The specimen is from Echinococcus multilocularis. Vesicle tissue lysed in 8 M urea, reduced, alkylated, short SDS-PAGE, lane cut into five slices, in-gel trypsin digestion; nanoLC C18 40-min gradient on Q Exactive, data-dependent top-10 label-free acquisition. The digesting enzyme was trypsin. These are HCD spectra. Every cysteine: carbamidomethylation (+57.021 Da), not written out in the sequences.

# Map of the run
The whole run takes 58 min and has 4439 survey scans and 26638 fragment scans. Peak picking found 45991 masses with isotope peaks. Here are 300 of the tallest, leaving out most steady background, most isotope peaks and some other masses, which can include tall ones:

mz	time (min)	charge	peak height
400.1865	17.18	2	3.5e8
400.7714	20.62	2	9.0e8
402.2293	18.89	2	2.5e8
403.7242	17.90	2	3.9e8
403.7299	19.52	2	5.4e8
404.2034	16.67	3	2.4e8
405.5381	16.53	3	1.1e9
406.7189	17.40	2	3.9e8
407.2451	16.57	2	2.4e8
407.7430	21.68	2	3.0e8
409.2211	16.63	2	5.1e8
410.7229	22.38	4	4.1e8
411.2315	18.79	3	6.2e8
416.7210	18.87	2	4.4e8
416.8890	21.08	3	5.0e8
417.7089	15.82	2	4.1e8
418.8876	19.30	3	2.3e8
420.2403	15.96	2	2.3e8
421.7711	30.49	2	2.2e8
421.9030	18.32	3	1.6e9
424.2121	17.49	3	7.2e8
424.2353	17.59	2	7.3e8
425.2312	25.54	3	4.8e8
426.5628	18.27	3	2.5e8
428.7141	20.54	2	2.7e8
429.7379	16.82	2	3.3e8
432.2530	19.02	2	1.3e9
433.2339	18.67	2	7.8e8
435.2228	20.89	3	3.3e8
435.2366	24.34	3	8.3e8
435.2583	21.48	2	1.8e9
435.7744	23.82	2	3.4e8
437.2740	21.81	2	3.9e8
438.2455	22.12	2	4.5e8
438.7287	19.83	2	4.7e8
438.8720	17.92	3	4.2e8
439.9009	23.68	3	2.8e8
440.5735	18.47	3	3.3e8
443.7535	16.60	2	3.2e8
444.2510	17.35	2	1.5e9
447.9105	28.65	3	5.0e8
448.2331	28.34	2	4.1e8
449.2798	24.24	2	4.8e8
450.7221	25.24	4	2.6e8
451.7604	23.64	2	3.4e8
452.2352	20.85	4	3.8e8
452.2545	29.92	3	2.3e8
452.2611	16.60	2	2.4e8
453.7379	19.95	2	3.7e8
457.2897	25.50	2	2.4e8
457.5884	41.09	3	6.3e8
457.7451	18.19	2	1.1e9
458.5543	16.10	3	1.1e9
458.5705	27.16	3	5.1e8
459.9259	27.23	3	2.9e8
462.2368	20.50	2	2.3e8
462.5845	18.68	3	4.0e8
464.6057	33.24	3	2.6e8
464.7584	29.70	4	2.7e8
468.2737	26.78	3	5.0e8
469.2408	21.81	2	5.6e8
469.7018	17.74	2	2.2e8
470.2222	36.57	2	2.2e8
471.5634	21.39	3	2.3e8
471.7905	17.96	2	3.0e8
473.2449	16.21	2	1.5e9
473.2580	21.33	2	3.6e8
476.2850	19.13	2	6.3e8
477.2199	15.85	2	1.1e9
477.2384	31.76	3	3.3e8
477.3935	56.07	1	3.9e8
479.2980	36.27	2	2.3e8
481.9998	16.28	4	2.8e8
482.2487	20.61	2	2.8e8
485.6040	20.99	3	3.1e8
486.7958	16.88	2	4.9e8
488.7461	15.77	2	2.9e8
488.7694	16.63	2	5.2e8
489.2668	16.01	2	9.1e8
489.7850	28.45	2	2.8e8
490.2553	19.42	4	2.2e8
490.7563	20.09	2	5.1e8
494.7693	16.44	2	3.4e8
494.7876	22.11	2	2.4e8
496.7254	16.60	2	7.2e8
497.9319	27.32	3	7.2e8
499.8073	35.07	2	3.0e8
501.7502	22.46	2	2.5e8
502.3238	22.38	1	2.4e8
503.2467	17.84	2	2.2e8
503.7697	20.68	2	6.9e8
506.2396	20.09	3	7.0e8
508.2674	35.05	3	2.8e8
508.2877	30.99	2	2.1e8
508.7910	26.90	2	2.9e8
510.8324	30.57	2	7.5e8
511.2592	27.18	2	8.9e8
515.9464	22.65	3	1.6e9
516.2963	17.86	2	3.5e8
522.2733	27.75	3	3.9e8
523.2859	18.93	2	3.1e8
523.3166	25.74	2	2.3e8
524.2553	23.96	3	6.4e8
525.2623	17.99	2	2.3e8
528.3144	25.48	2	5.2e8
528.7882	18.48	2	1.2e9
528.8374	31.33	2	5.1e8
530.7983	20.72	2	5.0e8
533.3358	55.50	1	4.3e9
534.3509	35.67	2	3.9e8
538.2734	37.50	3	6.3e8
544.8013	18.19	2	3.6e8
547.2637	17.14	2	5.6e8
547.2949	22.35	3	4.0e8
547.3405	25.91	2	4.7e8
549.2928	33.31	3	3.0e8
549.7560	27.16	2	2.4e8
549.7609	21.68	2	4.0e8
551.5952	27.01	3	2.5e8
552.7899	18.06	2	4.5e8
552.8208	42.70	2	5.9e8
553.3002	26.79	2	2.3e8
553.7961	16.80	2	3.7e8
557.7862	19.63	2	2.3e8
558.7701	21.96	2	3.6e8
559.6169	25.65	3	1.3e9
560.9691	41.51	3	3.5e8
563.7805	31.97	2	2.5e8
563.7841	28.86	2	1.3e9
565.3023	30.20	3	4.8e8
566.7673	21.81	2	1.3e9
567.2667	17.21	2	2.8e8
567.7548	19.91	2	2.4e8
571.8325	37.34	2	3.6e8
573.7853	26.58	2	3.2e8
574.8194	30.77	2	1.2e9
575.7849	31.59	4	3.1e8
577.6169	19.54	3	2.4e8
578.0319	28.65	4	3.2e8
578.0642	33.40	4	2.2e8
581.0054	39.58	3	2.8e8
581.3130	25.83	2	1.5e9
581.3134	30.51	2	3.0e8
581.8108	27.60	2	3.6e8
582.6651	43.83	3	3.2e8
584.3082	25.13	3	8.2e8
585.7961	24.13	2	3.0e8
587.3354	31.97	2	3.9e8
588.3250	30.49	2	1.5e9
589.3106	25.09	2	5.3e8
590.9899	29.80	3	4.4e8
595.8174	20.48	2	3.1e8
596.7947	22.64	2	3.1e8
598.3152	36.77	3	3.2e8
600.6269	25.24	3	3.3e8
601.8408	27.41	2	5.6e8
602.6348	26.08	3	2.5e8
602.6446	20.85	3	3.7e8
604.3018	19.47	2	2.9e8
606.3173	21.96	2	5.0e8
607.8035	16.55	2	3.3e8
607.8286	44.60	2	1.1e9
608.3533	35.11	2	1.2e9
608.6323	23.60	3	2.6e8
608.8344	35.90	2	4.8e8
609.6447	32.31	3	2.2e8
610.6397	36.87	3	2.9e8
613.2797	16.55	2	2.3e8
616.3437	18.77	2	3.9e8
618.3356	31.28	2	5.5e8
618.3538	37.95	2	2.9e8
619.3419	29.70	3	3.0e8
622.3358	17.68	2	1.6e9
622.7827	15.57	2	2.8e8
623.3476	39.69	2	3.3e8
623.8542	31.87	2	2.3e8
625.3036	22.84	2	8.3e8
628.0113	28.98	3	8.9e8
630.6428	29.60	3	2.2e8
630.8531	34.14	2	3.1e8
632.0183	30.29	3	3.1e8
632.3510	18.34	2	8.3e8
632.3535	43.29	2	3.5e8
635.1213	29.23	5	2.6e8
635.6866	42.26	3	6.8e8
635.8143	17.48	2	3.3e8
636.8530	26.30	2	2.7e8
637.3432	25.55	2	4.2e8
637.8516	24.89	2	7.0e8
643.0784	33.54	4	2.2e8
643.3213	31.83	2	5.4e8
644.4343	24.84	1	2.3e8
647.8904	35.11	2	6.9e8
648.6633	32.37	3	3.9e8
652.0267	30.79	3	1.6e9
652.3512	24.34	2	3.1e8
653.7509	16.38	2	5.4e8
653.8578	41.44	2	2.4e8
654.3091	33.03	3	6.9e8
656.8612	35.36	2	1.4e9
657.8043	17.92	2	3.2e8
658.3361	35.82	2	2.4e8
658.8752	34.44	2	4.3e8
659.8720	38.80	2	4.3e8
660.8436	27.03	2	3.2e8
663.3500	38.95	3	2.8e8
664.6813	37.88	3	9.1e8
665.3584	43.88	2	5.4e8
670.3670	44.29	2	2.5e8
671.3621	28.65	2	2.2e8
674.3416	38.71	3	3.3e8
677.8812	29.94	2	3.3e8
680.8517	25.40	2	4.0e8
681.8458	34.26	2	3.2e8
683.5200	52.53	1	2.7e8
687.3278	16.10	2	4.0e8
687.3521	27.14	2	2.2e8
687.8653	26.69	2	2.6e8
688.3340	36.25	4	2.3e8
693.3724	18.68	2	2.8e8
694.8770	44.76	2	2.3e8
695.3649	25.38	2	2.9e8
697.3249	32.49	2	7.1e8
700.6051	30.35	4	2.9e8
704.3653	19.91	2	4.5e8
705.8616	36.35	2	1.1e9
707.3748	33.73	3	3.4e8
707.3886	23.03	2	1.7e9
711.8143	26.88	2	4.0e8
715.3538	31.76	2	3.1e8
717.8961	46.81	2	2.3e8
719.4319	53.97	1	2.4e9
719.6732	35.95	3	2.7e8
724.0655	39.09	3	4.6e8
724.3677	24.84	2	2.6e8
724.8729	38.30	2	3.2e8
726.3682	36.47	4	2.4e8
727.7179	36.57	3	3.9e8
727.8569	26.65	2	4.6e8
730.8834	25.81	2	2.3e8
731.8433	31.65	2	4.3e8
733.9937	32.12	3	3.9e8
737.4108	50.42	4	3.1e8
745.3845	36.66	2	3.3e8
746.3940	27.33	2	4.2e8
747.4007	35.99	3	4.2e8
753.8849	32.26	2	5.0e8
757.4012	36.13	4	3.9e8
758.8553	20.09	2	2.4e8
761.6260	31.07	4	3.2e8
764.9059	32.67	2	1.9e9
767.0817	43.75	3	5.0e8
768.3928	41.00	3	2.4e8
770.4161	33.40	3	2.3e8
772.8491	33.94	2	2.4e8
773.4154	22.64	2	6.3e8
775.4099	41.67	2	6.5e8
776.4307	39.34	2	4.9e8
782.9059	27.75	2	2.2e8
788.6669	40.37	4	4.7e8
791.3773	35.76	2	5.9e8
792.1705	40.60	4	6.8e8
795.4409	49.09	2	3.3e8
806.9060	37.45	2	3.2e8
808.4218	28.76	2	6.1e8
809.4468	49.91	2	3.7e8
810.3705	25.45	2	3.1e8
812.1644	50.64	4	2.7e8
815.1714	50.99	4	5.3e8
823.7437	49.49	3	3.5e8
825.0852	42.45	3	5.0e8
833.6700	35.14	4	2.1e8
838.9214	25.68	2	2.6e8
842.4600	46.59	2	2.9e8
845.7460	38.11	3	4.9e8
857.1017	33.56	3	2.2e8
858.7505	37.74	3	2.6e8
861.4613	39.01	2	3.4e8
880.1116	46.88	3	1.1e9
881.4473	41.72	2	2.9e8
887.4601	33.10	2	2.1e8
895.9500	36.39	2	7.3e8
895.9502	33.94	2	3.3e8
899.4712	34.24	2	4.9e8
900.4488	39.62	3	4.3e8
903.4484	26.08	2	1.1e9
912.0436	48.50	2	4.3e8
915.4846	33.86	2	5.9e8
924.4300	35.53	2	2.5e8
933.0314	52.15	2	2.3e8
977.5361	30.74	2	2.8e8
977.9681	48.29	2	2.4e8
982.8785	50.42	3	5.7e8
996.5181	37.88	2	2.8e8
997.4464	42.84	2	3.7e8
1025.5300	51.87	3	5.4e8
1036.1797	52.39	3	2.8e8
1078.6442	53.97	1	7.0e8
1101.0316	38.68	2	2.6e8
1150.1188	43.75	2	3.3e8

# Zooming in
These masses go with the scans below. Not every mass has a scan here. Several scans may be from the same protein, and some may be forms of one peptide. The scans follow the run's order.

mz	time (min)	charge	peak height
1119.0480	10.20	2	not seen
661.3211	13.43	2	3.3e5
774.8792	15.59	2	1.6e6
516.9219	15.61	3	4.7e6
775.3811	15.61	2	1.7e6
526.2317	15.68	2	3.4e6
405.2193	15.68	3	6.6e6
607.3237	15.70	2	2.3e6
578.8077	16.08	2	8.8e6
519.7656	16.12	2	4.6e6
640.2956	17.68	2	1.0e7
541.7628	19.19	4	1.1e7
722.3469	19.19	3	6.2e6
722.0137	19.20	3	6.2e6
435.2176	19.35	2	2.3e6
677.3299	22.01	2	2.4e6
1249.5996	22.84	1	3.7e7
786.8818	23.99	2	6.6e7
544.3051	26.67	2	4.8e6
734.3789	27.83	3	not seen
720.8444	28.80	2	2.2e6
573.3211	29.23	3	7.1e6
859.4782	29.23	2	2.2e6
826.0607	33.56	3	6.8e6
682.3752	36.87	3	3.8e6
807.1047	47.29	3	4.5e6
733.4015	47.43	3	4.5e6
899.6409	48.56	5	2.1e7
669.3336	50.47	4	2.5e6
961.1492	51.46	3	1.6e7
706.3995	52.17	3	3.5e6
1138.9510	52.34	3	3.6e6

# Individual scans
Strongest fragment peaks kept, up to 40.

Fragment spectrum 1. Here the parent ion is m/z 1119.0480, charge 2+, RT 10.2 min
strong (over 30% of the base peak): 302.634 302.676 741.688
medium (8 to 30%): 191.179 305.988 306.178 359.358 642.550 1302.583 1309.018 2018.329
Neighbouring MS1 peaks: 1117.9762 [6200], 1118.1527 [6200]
Top candidate: SHFCSVASEPLSSSPSKKSSK
Conf.: 0.30
Alternatives: another sequence or form 0.70
Peak assignments: 1302.583 is b12

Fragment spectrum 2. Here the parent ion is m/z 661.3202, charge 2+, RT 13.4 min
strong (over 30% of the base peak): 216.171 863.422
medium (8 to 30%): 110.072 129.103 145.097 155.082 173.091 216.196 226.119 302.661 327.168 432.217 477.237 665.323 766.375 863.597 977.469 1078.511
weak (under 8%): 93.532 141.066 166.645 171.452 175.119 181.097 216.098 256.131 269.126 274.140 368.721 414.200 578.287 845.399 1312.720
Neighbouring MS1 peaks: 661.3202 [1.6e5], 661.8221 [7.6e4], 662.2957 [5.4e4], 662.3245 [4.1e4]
Top candidate: ATATNPTSTSNTR
Conf.: 0.99
Peak assignments: 145.097 is a2 | 155.082 is b2-H2O | 173.091 is b2 | 175.119 is y1 | 216.098 is int. TN | 226.119 is b3-H2O | 256.131 is int. TAT-H2O | 274.140 is int. TAT | 327.168 is b4-H2O | 414.200 is int. TNPT | 432.217 is y8^2 | 477.237 is y4 | 578.287 is y5 | 665.323 is y6 | 766.375 is y7 | 845.399 is b9 | 863.422 is y8 | 977.469 is y9 | 1078.511 is y10

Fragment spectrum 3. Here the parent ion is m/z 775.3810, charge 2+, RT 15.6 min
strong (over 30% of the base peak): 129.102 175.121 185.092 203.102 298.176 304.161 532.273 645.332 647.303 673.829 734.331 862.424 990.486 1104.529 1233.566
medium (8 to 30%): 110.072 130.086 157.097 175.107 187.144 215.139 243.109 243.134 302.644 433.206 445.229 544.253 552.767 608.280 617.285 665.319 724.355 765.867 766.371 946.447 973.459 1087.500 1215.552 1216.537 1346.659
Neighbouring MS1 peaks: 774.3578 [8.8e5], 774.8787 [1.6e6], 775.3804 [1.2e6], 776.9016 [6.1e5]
Top candidate: TTLENQKSDVEER at M+1
Conf.: 0.99
Peak assignments: 175.107 is a2 | 175.121 is y1 | 185.092 is b2-H2O | 187.144 is int. TL-CO | 203.102 is b2 | 215.139 is int. TL | 243.109 is int. NQ | 243.134 is int. LE | 298.176 is b3-H2O | 304.161 is y2 | 433.206 is y3 | 445.229 is b4 | 532.273 is y4 | 544.253 is y9-NH3^2 | 552.767 is y9^2 | 608.280 is y10-H2O^2 | 617.285 is y10^2 | 647.303 is y5 | 665.319 is y11-NH3^2 | 673.829 is y11^2 | 724.355 is y12^2 | 734.331 is y6 | 765.867 is p-H2O^2 | 766.371 is p-NH3^2 | 862.424 is y7 | 973.459 is y8-NH3 | 990.486 is y8 | 1087.500 is y9-NH3 | 1104.529 is y9 | 1215.552 is y10-H2O | 1216.537 is y10-NH3 | 1233.566 is y10 | 1346.659 is y11

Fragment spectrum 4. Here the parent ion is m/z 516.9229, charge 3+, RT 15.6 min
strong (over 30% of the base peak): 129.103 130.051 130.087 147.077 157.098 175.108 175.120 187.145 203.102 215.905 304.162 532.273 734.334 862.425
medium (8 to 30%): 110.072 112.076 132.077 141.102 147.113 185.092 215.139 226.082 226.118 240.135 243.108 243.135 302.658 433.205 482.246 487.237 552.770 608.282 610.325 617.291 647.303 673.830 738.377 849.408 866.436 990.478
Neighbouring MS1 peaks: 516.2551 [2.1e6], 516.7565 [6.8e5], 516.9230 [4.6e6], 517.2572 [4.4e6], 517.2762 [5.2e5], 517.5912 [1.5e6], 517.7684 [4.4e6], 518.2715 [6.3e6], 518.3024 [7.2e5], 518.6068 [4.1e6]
Top candidate: TTLENQKSDVEER
Conf.: 0.99
Peak assignments: 175.108 is a2 | 175.120 is y1 | 185.092 is b2-H2O | 187.145 is int. TL-CO | 203.102 is b2 | 215.139 is int. TL | 243.108 is int. NQ | 243.135 is int. LE | 304.162 is y2 | 433.205 is y3 | 487.237 is y8-NH3^2 | 532.273 is y4 | 552.770 is y9^2 | 608.282 is y10-H2O^2 | 617.291 is y10^2 | 647.303 is y5 | 673.830 is y11^2 | 734.334 is y6 | 862.425 is y7 | 990.478 is y8

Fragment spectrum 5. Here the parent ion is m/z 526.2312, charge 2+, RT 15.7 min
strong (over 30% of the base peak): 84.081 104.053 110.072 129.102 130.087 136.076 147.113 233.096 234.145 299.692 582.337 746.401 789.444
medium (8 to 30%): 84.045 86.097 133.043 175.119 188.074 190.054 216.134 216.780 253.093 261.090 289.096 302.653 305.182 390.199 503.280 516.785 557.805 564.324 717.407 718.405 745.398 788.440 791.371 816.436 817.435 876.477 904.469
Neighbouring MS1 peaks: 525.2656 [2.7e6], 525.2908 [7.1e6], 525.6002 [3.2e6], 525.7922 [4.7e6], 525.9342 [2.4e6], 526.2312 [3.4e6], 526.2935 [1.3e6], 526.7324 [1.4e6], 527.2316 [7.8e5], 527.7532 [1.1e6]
Top candidate: MECQLNEK
Conf.: 0.99
Peak assignments: 84.045 is immonium E-H2O | 84.081 is immonium K-NH3 | 86.097 is immonium L/I | 104.053 is immonium M | 129.102 is y1-H2O | 130.087 is y1-NH3 | 133.043 is immonium C(cam) | 147.113 is y1 | 233.096 is a2 | 261.090 is b2 | 390.199 is y3 | 503.280 is y4 | 791.371 is y6
Probably co-isolated: RGIGPTYASK, charge 2, m/z 525.29; its peaks: 234.145 is y2 | 305.182 is y3 | 582.337 is b6 | 745.398 is b7 | 816.436 is b8

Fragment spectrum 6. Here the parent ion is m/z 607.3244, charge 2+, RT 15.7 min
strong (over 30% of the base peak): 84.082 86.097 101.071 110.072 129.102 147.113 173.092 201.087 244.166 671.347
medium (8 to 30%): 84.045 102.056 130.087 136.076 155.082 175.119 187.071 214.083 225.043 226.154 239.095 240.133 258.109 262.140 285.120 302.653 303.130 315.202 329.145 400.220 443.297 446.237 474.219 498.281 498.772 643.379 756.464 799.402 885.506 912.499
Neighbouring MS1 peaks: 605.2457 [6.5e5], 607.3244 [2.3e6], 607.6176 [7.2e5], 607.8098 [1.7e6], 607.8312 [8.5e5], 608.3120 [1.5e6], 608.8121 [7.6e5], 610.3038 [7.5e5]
Top candidate: AEQELAEKAPK
Conf.: 0.99
Peak assignments: 84.045 is immonium E-H2O | 84.082 is immonium K-NH3 | 86.097 is immonium L/I | 101.071 is immonium Q | 102.056 is immonium E | 129.102 is y1-H2O | 130.087 is y1-NH3 | 147.113 is y1 | 173.092 is a2 | 201.087 is b2 | 226.154 is y2-H2O | 244.166 is y2 | 315.202 is y3 | 329.145 is b3 | 400.220 is int. AEKA | 443.297 is y4 | 498.281 is y9-H2O^2 | 498.772 is y9-NH3^2 | 643.379 is y6 | 756.464 is y7 | 885.506 is y8
Probably co-isolated: SGSALQPQPSSR, charge 2, m/z 607.81; its peaks: 175.119 is y1 | 303.130 is b4 | 446.237 is y4 | 671.347 is y6 | 799.402 is y7

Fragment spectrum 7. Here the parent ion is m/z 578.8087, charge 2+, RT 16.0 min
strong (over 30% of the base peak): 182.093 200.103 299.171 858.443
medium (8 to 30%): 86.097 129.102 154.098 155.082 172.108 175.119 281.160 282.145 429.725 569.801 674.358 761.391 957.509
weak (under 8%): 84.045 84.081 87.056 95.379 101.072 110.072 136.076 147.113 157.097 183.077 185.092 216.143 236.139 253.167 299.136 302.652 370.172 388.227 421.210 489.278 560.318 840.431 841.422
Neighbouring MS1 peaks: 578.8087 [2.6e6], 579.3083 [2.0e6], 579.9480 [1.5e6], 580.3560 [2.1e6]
Top candidate: QAVPSNATAAAR
Conf.: 0.99
Peak assignments: 84.045 is immonium Q-NH3 | 87.056 is immonium N | 101.072 is a1 | 157.097 is int. PS-CO | 172.108 is a2 | 175.119 is y1 | 182.093 is b2-H2O | 183.077 is b2-NH3 | 185.092 is int. PS | 200.103 is b2 | 281.160 is b3-H2O | 282.145 is b3-NH3 | 299.136 is int. PSN | 299.171 is b3 | 370.172 is int. PSNA | 388.227 is y4 | 421.210 is y9-NH3^2 | 429.725 is y9^2 | 489.278 is y5 | 560.318 is y6 | 569.801 is p-H2O^2 | 674.358 is y7 | 761.391 is y8 | 841.422 is y9-NH3 | 858.443 is y9 | 957.509 is y10

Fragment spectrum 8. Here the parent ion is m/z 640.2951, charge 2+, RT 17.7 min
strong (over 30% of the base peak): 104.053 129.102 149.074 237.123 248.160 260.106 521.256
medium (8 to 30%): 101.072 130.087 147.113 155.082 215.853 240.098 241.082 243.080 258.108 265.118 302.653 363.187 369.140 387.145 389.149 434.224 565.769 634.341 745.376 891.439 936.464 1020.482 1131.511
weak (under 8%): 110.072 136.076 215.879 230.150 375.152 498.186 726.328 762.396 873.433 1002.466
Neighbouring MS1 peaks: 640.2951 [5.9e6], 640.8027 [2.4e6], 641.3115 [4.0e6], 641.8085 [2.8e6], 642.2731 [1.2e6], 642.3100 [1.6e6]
Top candidate: MQEEQLSADTK
Conf.: 0.99
Peak assignments: 101.072 is immonium Q | 104.053 is immonium M | 129.102 is y1-H2O | 130.087 is y1-NH3 | 147.113 is y1 | 230.150 is y2-H2O | 240.098 is int. QE-H2O | 243.080 is b2-NH3 | 248.160 is y2 | 258.108 is int. QE | 260.106 is b2 | 363.187 is y3 | 375.152 is int. SADT | 389.149 is b3 | 434.224 is y4 | 521.256 is y5 | 565.769 is y10-H2O^2 | 634.341 is y6 | 745.376 is y7-NH3 | 762.396 is y7 | 873.433 is y8-H2O | 891.439 is y8 | 1002.466 is y9-H2O | 1020.482 is y9 | 1131.511 is y10-NH3

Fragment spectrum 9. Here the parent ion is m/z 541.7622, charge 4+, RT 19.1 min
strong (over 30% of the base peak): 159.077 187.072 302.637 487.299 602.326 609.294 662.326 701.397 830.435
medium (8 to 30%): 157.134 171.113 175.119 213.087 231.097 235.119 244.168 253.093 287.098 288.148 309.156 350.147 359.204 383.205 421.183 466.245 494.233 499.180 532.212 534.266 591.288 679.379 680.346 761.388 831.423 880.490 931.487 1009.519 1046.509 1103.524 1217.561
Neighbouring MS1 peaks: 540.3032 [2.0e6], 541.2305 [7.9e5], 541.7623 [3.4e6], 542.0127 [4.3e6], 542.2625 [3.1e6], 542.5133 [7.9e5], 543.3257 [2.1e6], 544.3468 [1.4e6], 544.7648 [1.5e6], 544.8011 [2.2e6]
Top candidate: APHDLQVGEGGGDTEVDSRPK
Conf.: 0.99
Peak assignments: 159.077 is int. GE-CO | 187.072 is int. GE | 213.087 is int. TE-H2O | 231.097 is int. TE | 235.119 is int. PH | 244.168 is y2 | 253.093 is int. HD | 287.098 is int. GGGD | 288.148 is b3-H2O | 350.147 is int. PHD | 421.183 is b4 | 466.245 is y8^2 | 487.299 is y4 | 494.233 is b10-NH3^2 | 534.266 is b5 | 591.288 is int. PHDLQ | 602.326 is y5 | 609.294 is y12^2 | 662.326 is b6 | 701.397 is y6 | 761.388 is b7 | 830.435 is y7 | 931.487 is y8 | 1046.509 is y9 | 1103.524 is y10 | 1217.561 is y12

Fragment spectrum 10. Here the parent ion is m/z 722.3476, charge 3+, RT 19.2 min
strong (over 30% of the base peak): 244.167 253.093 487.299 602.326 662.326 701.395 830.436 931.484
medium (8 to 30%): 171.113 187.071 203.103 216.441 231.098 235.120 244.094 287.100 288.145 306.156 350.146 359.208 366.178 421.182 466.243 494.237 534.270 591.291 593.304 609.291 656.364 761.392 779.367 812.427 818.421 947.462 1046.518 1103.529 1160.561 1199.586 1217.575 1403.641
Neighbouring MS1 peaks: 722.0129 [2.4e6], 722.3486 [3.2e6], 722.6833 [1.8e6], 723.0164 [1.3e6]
Top candidate: APHDLQVGEGGGDTEVDSRPK at M+1
Conf.: 0.99
Peak assignments: 187.071 is int. GE | 203.103 is int. TE-CO | 231.098 is int. TE | 235.120 is int. PH | 244.094 is int. GEG | 244.167 is y2 | 253.093 is int. HD | 287.100 is int. GGGD | 288.145 is b3-H2O | 306.156 is b3 | 350.146 is int. PHD | 366.178 is int. HDL | 421.182 is b4 | 466.243 is y8^2 | 487.299 is y4 | 494.237 is b10-NH3^2 | 534.270 is b5 | 591.291 is int. PHDLQ | 602.326 is y5 | 609.291 is y12^2 | 662.326 is b6 | 701.395 is y6 | 761.392 is b7 | 812.427 is y7-H2O | 818.421 is b8 | 830.436 is y7 | 931.484 is y8 | 947.462 is b9 | 1046.518 is y9 | 1103.529 is y10 | 1160.561 is y11 | 1217.575 is y12 | 1403.641 is y14

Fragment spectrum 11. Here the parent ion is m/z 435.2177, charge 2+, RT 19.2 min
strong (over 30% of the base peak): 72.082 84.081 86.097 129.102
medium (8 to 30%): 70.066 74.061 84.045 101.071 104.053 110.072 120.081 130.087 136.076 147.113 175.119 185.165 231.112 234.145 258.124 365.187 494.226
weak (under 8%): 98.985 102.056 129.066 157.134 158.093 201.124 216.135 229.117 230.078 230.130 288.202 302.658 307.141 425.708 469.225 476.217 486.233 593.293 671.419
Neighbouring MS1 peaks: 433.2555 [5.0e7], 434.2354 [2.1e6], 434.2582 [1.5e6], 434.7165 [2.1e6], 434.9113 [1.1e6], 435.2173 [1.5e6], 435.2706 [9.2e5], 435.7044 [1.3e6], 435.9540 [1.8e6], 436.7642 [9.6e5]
Top candidate: none found

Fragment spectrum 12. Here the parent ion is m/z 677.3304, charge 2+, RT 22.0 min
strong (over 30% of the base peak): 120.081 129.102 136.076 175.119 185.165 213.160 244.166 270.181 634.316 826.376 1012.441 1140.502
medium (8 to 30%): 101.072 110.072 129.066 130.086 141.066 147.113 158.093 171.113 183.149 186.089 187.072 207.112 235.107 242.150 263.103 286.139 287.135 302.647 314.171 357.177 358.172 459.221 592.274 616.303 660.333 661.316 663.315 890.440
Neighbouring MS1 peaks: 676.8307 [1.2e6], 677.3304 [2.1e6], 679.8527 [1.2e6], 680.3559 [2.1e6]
Top candidate: VLGAGEYASCTPK at M+1
Conf.: 0.99
Peak assignments: 101.072 is int. GA-CO | 129.066 is int. GA | 129.102 is y1-H2O | 130.086 is y1-NH3 | 136.076 is immonium Y | 147.113 is y1 | 171.113 is int. LG | 185.165 is a2 | 186.089 is int. GAG | 187.072 is int. GE | 207.112 is int. YA-CO | 213.160 is b2 | 235.107 is int. YA | 242.150 is int. LGA | 244.166 is y2 | 270.181 is b3 | 592.274 is y5 | 663.315 is y6 | 826.376 is y7 | 1012.441 is y9 | 1140.502 is y11

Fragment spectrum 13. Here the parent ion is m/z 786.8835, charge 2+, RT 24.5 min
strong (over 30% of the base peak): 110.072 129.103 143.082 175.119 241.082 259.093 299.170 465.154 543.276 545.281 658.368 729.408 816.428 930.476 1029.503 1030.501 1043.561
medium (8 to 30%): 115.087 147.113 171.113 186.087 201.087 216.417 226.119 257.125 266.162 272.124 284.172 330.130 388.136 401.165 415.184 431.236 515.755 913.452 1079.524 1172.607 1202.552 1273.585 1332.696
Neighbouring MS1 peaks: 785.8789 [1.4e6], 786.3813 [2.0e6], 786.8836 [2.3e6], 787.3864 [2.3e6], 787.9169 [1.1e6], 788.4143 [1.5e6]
Top candidate: AAEEELNSALNQQR
Conf.: 0.99
Peak assignments: 115.087 is a2 | 143.082 is b2 | 175.119 is y1 | 201.087 is int. AE | 241.082 is int. EE-H2O | 257.125 is int. QQ | 259.093 is int. EE | 272.124 is b3 | 299.170 is int. ALN | 330.130 is int. AEE | 388.136 is int. EEE | 401.165 is b4 | 431.236 is y3 | 545.281 is y4 | 658.368 is y5 | 729.408 is y6 | 816.428 is y7 | 913.452 is y8-NH3 | 930.476 is y8 | 1043.561 is y9 | 1172.607 is y10

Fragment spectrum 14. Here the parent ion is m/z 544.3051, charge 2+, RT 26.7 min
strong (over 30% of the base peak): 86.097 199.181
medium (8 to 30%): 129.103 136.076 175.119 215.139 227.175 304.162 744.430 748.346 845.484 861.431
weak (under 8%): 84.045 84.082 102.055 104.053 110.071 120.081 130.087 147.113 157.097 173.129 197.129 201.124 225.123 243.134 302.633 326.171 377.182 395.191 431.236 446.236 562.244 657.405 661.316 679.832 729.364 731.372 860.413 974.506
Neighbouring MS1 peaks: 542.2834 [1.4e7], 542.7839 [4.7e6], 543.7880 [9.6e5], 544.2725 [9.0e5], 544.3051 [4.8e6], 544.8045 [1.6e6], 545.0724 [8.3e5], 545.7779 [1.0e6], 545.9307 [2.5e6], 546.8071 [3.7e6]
Top candidate: ILLSVEEER
Conf.: 0.99
Peak assignments: 84.045 is immonium E-H2O | 86.097 is immonium L/I | 102.055 is immonium E | 173.129 is int. LS-CO | 175.119 is y1 | 199.181 is a2 | 201.124 is int. LS | 227.175 is b2 | 304.162 is y2 | 562.244 is y4 | 661.316 is y5 | 748.346 is y6 | 861.431 is y7 | 974.506 is y8

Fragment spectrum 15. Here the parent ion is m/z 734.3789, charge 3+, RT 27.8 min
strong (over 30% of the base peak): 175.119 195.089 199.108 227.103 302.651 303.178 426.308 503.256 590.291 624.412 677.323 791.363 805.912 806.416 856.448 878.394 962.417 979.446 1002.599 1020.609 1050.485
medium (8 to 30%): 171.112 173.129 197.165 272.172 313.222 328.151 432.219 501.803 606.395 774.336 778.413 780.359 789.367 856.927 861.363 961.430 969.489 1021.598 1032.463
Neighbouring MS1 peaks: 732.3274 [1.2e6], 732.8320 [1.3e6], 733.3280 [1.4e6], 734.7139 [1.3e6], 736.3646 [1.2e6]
Top candidate: KALLPTPPTTMATSNSSAEGAR
Conf.: 0.99
Peak assignments: 171.112 is int. PT-CO | 175.119 is y1 | 199.108 is int. PT | 303.178 is y3 | 313.222 is b3 | 426.308 is b4 | 432.219 is y4 | 501.803 is b10-H2O^2 | 503.256 is y5 | 590.291 is y6 | 606.395 is b6-H2O | 624.412 is b6 | 677.323 is y7 | 774.336 is y8-NH3 | 780.359 is y16-H2O^2 | 789.367 is y16^2 | 791.363 is y8 | 806.416 is b16^2 | 861.363 is y9-NH3 | 878.394 is y9 | 961.430 is y10-H2O | 962.417 is y10-NH3 | 969.489 is b20-H2O^2 | 979.446 is y10 | 1002.599 is b10-H2O | 1020.609 is b10 | 1032.463 is y11-H2O | 1050.485 is y11

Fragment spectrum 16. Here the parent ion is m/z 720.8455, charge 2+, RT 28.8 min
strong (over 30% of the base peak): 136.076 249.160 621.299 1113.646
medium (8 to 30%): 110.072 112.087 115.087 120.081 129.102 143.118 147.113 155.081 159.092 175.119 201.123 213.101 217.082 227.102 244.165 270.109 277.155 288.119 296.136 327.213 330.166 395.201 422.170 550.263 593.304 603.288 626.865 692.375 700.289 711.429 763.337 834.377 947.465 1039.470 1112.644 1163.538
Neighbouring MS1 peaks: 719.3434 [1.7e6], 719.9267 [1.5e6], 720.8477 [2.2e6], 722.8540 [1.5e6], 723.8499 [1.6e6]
Top candidate: YLSEIANNLCDK at M+1
Conf.: 0.99
Peak assignments: 129.102 is y1-H2O | 136.076 is immonium Y | 147.113 is y1 | 249.160 is a2 | 277.155 is b2 | 330.166 is int. LSE | 422.170 is y3 | 763.337 is y6 | 834.377 is y7 | 947.465 is y8 | 1163.538 is y10

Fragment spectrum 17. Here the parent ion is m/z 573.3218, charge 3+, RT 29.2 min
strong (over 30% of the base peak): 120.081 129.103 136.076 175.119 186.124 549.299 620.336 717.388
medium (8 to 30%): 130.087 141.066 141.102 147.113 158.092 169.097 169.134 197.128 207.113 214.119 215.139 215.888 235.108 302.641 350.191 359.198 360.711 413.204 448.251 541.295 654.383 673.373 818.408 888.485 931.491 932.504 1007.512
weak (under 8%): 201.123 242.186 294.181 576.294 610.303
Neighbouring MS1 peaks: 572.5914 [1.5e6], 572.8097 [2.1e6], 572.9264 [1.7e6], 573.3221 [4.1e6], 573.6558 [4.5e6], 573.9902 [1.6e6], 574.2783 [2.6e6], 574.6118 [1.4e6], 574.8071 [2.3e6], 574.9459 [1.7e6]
Top candidate: SFLKPVSEIPATTTAR
Conf.: 0.90
Peak assignments: 120.081 is immonium F | 141.102 is int. PA-CO | 158.092 is y1-NH3 | 169.097 is int. PA | 169.134 is int. PV-CO | 175.119 is y1 | 197.128 is int. PV | 207.113 is a2 | 235.108 is b2 | 242.186 is int. LK | 350.191 is y7-H2O^2 | 359.198 is y7^2 | 413.204 is int. PVSE | 448.251 is y4 | 541.295 is b10-NH3^2 | 549.299 is y5 | 620.336 is y6 | 717.388 is y7 | 888.485 is b8

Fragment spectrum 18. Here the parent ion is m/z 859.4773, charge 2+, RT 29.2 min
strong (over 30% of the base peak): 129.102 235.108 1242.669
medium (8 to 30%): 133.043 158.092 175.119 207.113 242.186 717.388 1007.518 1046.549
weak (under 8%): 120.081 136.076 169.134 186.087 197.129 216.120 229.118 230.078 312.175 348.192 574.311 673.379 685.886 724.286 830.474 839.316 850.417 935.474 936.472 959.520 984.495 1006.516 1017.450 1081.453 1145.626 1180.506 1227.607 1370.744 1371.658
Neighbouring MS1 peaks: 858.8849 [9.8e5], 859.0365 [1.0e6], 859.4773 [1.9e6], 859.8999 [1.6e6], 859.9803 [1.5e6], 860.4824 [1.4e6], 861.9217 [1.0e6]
Same neutral mass as scan 17, in a different charge state and at about the same time. Shared peaks include that scan's b2, y1 and y7.
Top candidate: SFLKPVSEIPATTTAR
Conf.: 0.99
Peak assignments: 120.081 is immonium F | 158.092 is y1-NH3 | 169.134 is int. PV-CO | 175.119 is y1 | 197.129 is int. PV | 207.113 is a2 | 235.108 is b2 | 242.186 is int. LK | 348.192 is b3 | 685.886 is y13^2 | 717.388 is y7 | 830.474 is y8 | 959.520 is y9 | 1046.549 is y10 | 1145.626 is y11 | 1242.669 is y12

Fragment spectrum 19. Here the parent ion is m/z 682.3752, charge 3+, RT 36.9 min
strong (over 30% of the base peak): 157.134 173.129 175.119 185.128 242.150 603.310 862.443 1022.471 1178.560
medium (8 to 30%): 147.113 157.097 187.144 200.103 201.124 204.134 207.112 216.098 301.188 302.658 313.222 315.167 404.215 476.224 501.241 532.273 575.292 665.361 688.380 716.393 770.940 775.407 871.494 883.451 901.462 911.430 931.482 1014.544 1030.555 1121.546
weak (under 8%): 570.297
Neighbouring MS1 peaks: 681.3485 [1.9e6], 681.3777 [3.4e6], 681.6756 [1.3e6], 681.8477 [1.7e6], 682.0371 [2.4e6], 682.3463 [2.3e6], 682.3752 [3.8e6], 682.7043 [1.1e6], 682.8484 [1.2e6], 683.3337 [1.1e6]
Top candidate: LKSEEVNTLVSQLAQAEGK at M+1
Conf.: 0.90
Peak assignments: 147.113 is y1 | 204.134 is y2 | 315.167 is y3-H2O | 404.215 is y4 | 532.273 is y5 | 603.310 is y6 | 716.393 is y7 | 883.451 is b8-H2O | 901.462 is b8 | 931.482 is y9 | 1014.544 is b9 | 1030.555 is y10

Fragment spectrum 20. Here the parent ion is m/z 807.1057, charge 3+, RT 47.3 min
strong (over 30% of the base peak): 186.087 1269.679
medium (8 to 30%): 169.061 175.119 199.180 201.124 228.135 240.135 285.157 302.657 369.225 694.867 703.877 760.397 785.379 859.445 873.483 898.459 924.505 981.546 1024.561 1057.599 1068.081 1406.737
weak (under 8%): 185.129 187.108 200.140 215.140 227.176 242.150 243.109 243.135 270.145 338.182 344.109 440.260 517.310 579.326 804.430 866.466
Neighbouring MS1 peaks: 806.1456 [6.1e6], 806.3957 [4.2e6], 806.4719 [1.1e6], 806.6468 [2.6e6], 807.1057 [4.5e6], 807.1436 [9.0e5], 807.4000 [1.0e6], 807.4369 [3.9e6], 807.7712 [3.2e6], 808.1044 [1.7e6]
Top candidate: ANVSSLLQSLHPDALLNELQTR
Conf.: 0.99
Peak assignments: 169.061 is b2-NH3 | 175.119 is y1 | 185.129 is int. AL | 186.087 is b2 | 187.108 is int. VS | 199.180 is int. LL-CO | 200.140 is int. LN-CO | 201.124 is int. SL | 215.140 is int. EL-CO | 227.176 is int. LL | 228.135 is int. LN | 242.150 is int. LQ | 243.135 is int. EL | 285.157 is b3 | 338.182 is int. SLH | 517.310 is y4 | 694.867 is y12-H2O^2 | 703.877 is y12^2 | 760.397 is y6 | 859.445 is y15-NH3^2 | 873.483 is y7 | 924.505 is y16^2 | 1024.561 is y18^2 | 1057.599 is y9 | 1068.081 is y19^2 | 1269.679 is y11 | 1406.737 is y12

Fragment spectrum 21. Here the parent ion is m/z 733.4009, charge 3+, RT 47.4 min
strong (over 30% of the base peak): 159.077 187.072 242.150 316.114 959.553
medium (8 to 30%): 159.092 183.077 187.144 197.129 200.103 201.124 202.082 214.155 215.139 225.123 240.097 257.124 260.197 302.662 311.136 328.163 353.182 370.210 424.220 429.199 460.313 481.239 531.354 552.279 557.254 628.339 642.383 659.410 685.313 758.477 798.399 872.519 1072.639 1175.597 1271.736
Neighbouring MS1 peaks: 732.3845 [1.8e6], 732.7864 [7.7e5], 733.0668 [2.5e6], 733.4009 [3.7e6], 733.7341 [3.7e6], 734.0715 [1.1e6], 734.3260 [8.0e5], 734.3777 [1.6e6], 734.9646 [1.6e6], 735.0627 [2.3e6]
Top candidate: DAEIQQLQAQLSNVQASLLK at M+1
Conf.: 0.99
Peak assignments: 159.077 is a2 | 187.072 is b2 | 187.144 is y3^2 | 200.103 is int. QA | 201.124 is int. LS | 202.082 is int. SN | 214.155 is int. IQ-CO | 242.150 is int. IQ | 257.124 is int. QQ | 260.197 is y2 | 316.114 is b3 | 328.163 is int. QAQ | 370.210 is int. IQQ | 429.199 is b4 | 460.313 is y4 | 531.354 is y5 | 557.254 is b5 | 642.383 is y6-NH3 | 659.410 is y6 | 685.313 is b6 | 758.477 is y7 | 798.399 is b7 | 872.519 is y8 | 959.553 is y9 | 1072.639 is y10 | 1271.736 is y12

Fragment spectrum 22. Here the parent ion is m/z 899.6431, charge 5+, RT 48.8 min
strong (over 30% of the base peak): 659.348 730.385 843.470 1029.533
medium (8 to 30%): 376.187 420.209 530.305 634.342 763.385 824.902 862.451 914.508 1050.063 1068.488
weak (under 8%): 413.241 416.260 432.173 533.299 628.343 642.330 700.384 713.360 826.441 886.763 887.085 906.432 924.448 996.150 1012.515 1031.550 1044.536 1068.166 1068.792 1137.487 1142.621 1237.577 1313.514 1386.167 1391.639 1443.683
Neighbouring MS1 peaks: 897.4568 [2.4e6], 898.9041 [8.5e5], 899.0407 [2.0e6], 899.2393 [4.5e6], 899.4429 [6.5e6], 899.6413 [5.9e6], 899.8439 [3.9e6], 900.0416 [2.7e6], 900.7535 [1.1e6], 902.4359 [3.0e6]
Top candidate: no peptide assigned

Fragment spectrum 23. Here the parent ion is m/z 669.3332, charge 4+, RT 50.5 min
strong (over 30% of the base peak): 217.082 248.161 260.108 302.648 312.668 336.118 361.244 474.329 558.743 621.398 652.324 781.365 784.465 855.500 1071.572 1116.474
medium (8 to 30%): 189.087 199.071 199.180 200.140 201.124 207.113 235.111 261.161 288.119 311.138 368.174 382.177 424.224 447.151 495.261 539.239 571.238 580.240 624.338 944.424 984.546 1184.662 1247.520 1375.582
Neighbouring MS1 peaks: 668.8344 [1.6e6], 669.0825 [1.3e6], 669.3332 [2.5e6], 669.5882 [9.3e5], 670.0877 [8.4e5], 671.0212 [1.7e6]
Top candidate: unassigned

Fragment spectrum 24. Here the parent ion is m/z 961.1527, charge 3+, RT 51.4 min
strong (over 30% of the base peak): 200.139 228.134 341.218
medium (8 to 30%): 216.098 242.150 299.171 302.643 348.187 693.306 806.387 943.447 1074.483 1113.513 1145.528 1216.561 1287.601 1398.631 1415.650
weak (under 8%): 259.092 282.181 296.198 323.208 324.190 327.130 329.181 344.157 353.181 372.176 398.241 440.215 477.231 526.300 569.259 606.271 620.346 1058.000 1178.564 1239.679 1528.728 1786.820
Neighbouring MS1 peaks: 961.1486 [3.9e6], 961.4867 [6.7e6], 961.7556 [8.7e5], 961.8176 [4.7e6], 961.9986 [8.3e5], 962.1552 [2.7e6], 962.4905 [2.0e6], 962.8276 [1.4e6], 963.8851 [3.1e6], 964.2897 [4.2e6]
Top candidate: NLIGQLQSQIEELQAAAMHLSEENSK
Conf.: 0.99
Peak assignments: 200.139 is a2 | 216.098 is int. QS | 228.134 is b2 | 242.150 is int. QL | 259.092 is int. EE | 299.171 is int. IGQ | 323.208 is b3-H2O | 324.190 is b3-NH3 | 329.181 is int. LQS | 341.218 is b3 | 344.157 is int. QSQ | 348.187 is y3 | 372.176 is int. IEE | 398.241 is b4 | 477.231 is y4 | 526.300 is b5 | 606.271 is y5 | 693.306 is y6 | 806.387 is y7 | 943.447 is y8 | 1058.000 is y19^2 | 1074.483 is y9 | 1113.513 is y20-NH3^2 | 1145.528 is y10 | 1178.564 is y21^2 | 1216.561 is y11 | 1287.601 is y12 | 1398.631 is y13-NH3 | 1415.650 is y13 | 1528.728 is y14 | 1786.820 is y16

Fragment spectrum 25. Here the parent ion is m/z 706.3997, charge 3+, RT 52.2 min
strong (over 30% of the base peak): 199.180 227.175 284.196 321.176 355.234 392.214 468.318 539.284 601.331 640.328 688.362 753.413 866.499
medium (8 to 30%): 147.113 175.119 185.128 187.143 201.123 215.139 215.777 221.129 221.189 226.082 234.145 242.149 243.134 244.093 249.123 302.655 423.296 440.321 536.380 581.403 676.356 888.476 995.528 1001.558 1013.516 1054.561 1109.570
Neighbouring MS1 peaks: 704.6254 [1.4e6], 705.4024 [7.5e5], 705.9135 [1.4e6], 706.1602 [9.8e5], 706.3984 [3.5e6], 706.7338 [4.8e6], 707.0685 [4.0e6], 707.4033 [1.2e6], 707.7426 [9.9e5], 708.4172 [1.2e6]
Top candidate: LLGLALLENANELLTFASSK
Conf.: 0.98
Peak assignments: 147.113 is y1 | 185.128 is int. LA | 187.143 is int. LT-CO | 199.180 is a2 | 215.139 is int. LT | 221.129 is int. TF-CO | 226.082 is int. EN-H2O | 227.175 is b2 | 234.145 is y2 | 242.149 is int. GLA | 243.134 is int. LE | 244.093 is int. EN | 249.123 is int. TF | 284.196 is b3 | 321.176 is y3 | 355.234 is int. LGLA | 392.214 is y4 | 440.321 is a5 | 468.318 is b5 | 539.284 is y5 | 581.403 is b6 | 640.328 is y6 | 753.413 is y7 | 866.499 is y8

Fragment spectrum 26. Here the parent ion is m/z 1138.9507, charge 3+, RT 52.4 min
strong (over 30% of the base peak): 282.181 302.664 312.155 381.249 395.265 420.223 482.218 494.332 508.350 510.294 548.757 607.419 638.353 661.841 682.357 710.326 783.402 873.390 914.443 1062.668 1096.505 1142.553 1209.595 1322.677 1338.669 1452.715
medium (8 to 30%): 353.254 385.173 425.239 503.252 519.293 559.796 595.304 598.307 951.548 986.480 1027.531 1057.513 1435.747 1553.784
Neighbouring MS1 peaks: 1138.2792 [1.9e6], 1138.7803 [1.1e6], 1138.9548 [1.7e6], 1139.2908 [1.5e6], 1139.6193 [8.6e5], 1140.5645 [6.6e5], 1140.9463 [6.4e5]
Top candidate: no reliable match

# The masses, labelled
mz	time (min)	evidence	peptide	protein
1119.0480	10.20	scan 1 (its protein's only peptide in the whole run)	SHFCSVASEPLSSSPSKKSSK (only a guess)	Actin protein 9 (A0A068YGY2), if the peptide is right (rests on one peptide)
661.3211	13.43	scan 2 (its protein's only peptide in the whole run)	ATATNPTSTSNTR	Nucleoporin seh1 A (A0A068XXP2) (rests on one peptide)
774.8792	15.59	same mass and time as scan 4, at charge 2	TTLENQKSDVEER	Cytoskeleton associated protein CAP Gly (A0A068Y7L4)
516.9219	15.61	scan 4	TTLENQKSDVEER	Cytoskeleton associated protein CAP Gly (A0A068Y7L4)
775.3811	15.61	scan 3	TTLENQKSDVEER at M+1	Cytoskeleton associated protein CAP Gly (A0A068Y7L4)
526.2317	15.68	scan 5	MECQLNEK	Cytoskeleton associated protein CAP Gly (A0A068Y7L4)
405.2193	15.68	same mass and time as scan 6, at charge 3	AEQELAEKAPK	Cytoskeleton associated protein CAP Gly (A0A068Y7L4)
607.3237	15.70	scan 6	AEQELAEKAPK	Cytoskeleton associated protein CAP Gly (A0A068Y7L4)
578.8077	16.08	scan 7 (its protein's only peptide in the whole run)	QAVPSNATAAAR	Expressed conserved protein (A0A068Y1N0) (rests on one peptide)
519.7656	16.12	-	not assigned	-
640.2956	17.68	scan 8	MQEEQLSADTK	Cytoskeleton associated protein CAP Gly (A0A068Y7L4)
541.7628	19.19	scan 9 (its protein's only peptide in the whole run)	APHDLQVGEGGGDTEVDSRPK	Expressed protein (A0A068XX20) (rests on one peptide)
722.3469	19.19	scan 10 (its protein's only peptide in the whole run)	APHDLQVGEGGGDTEVDSRPK at M+1	Expressed protein (A0A068XX20) (rests on one peptide)
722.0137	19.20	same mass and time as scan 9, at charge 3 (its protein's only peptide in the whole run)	APHDLQVGEGGGDTEVDSRPK	Expressed protein (A0A068XX20) (rests on one peptide)
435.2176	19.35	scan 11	not assigned	-
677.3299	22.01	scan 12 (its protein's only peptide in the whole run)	VLGAGEYASCTPK at M+1	Betaine aldehyde dehydrogenase (A0A068YA49) (rests on one peptide)
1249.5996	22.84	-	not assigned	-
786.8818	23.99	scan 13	AAEEELNSALNQQR	Cytoskeleton associated protein CAP Gly (A0A068Y7L4)
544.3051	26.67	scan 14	ILLSVEEER	Cytoskeleton associated protein CAP Gly (A0A068Y7L4)
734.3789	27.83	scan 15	KALLPTPPTTMATSNSSAEGAR	Cytoskeleton associated protein CAP Gly (A0A068Y7L4)
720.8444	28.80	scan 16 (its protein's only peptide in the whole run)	YLSEIANNLCDK at M+1	Expressed conserved protein (A0A068Y1N0) (rests on one peptide)
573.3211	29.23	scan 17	SFLKPVSEIPATTTAR	Cytoskeleton associated protein CAP Gly (A0A068Y7L4)
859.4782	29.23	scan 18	SFLKPVSEIPATTTAR	Cytoskeleton associated protein CAP Gly (A0A068Y7L4)
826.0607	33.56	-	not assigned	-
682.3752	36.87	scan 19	LKSEEVNTLVSQLAQAEGK at M+1	Cytoskeleton associated protein CAP Gly (A0A068Y7L4)
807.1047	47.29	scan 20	ANVSSLLQSLHPDALLNELQTR	Cytoskeleton associated protein CAP Gly (A0A068Y7L4)
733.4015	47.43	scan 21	DAEIQQLQAQLSNVQASLLK at M+1	Cytoskeleton associated protein CAP Gly (A0A068Y7L4)
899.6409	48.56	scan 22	not assigned	-
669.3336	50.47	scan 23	not assigned	-
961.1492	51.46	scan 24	NLIGQLQSQIEELQAAAMHLSEENSK	Cytoskeleton associated protein CAP Gly (A0A068Y7L4)
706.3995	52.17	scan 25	LLGLALLENANELLTFASSK	Ribosomal protein S27 mitochondrial (A0A068Y162)
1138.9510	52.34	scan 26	not assigned	-

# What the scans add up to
- Scans 3, 4, 5, 6, 8, 13, 14, 15, 17, 18, 19, 20, 21 and 24: 12 peptides of Cytoskeleton associated protein CAP Gly (EmuJ_000804800, A0A068Y7L4). These scans cover residues 62-77, 268-293, 320-332, 350-379, 397-407, 414-444, 457-498 and 529-550 of its 624 residues.
- Scans 7 and 16: 2 peptides of Expressed conserved protein (EmuJ_000419900, A0A068Y1N0). These scans cover residues 18-29 and 150-161 of its 278 residues.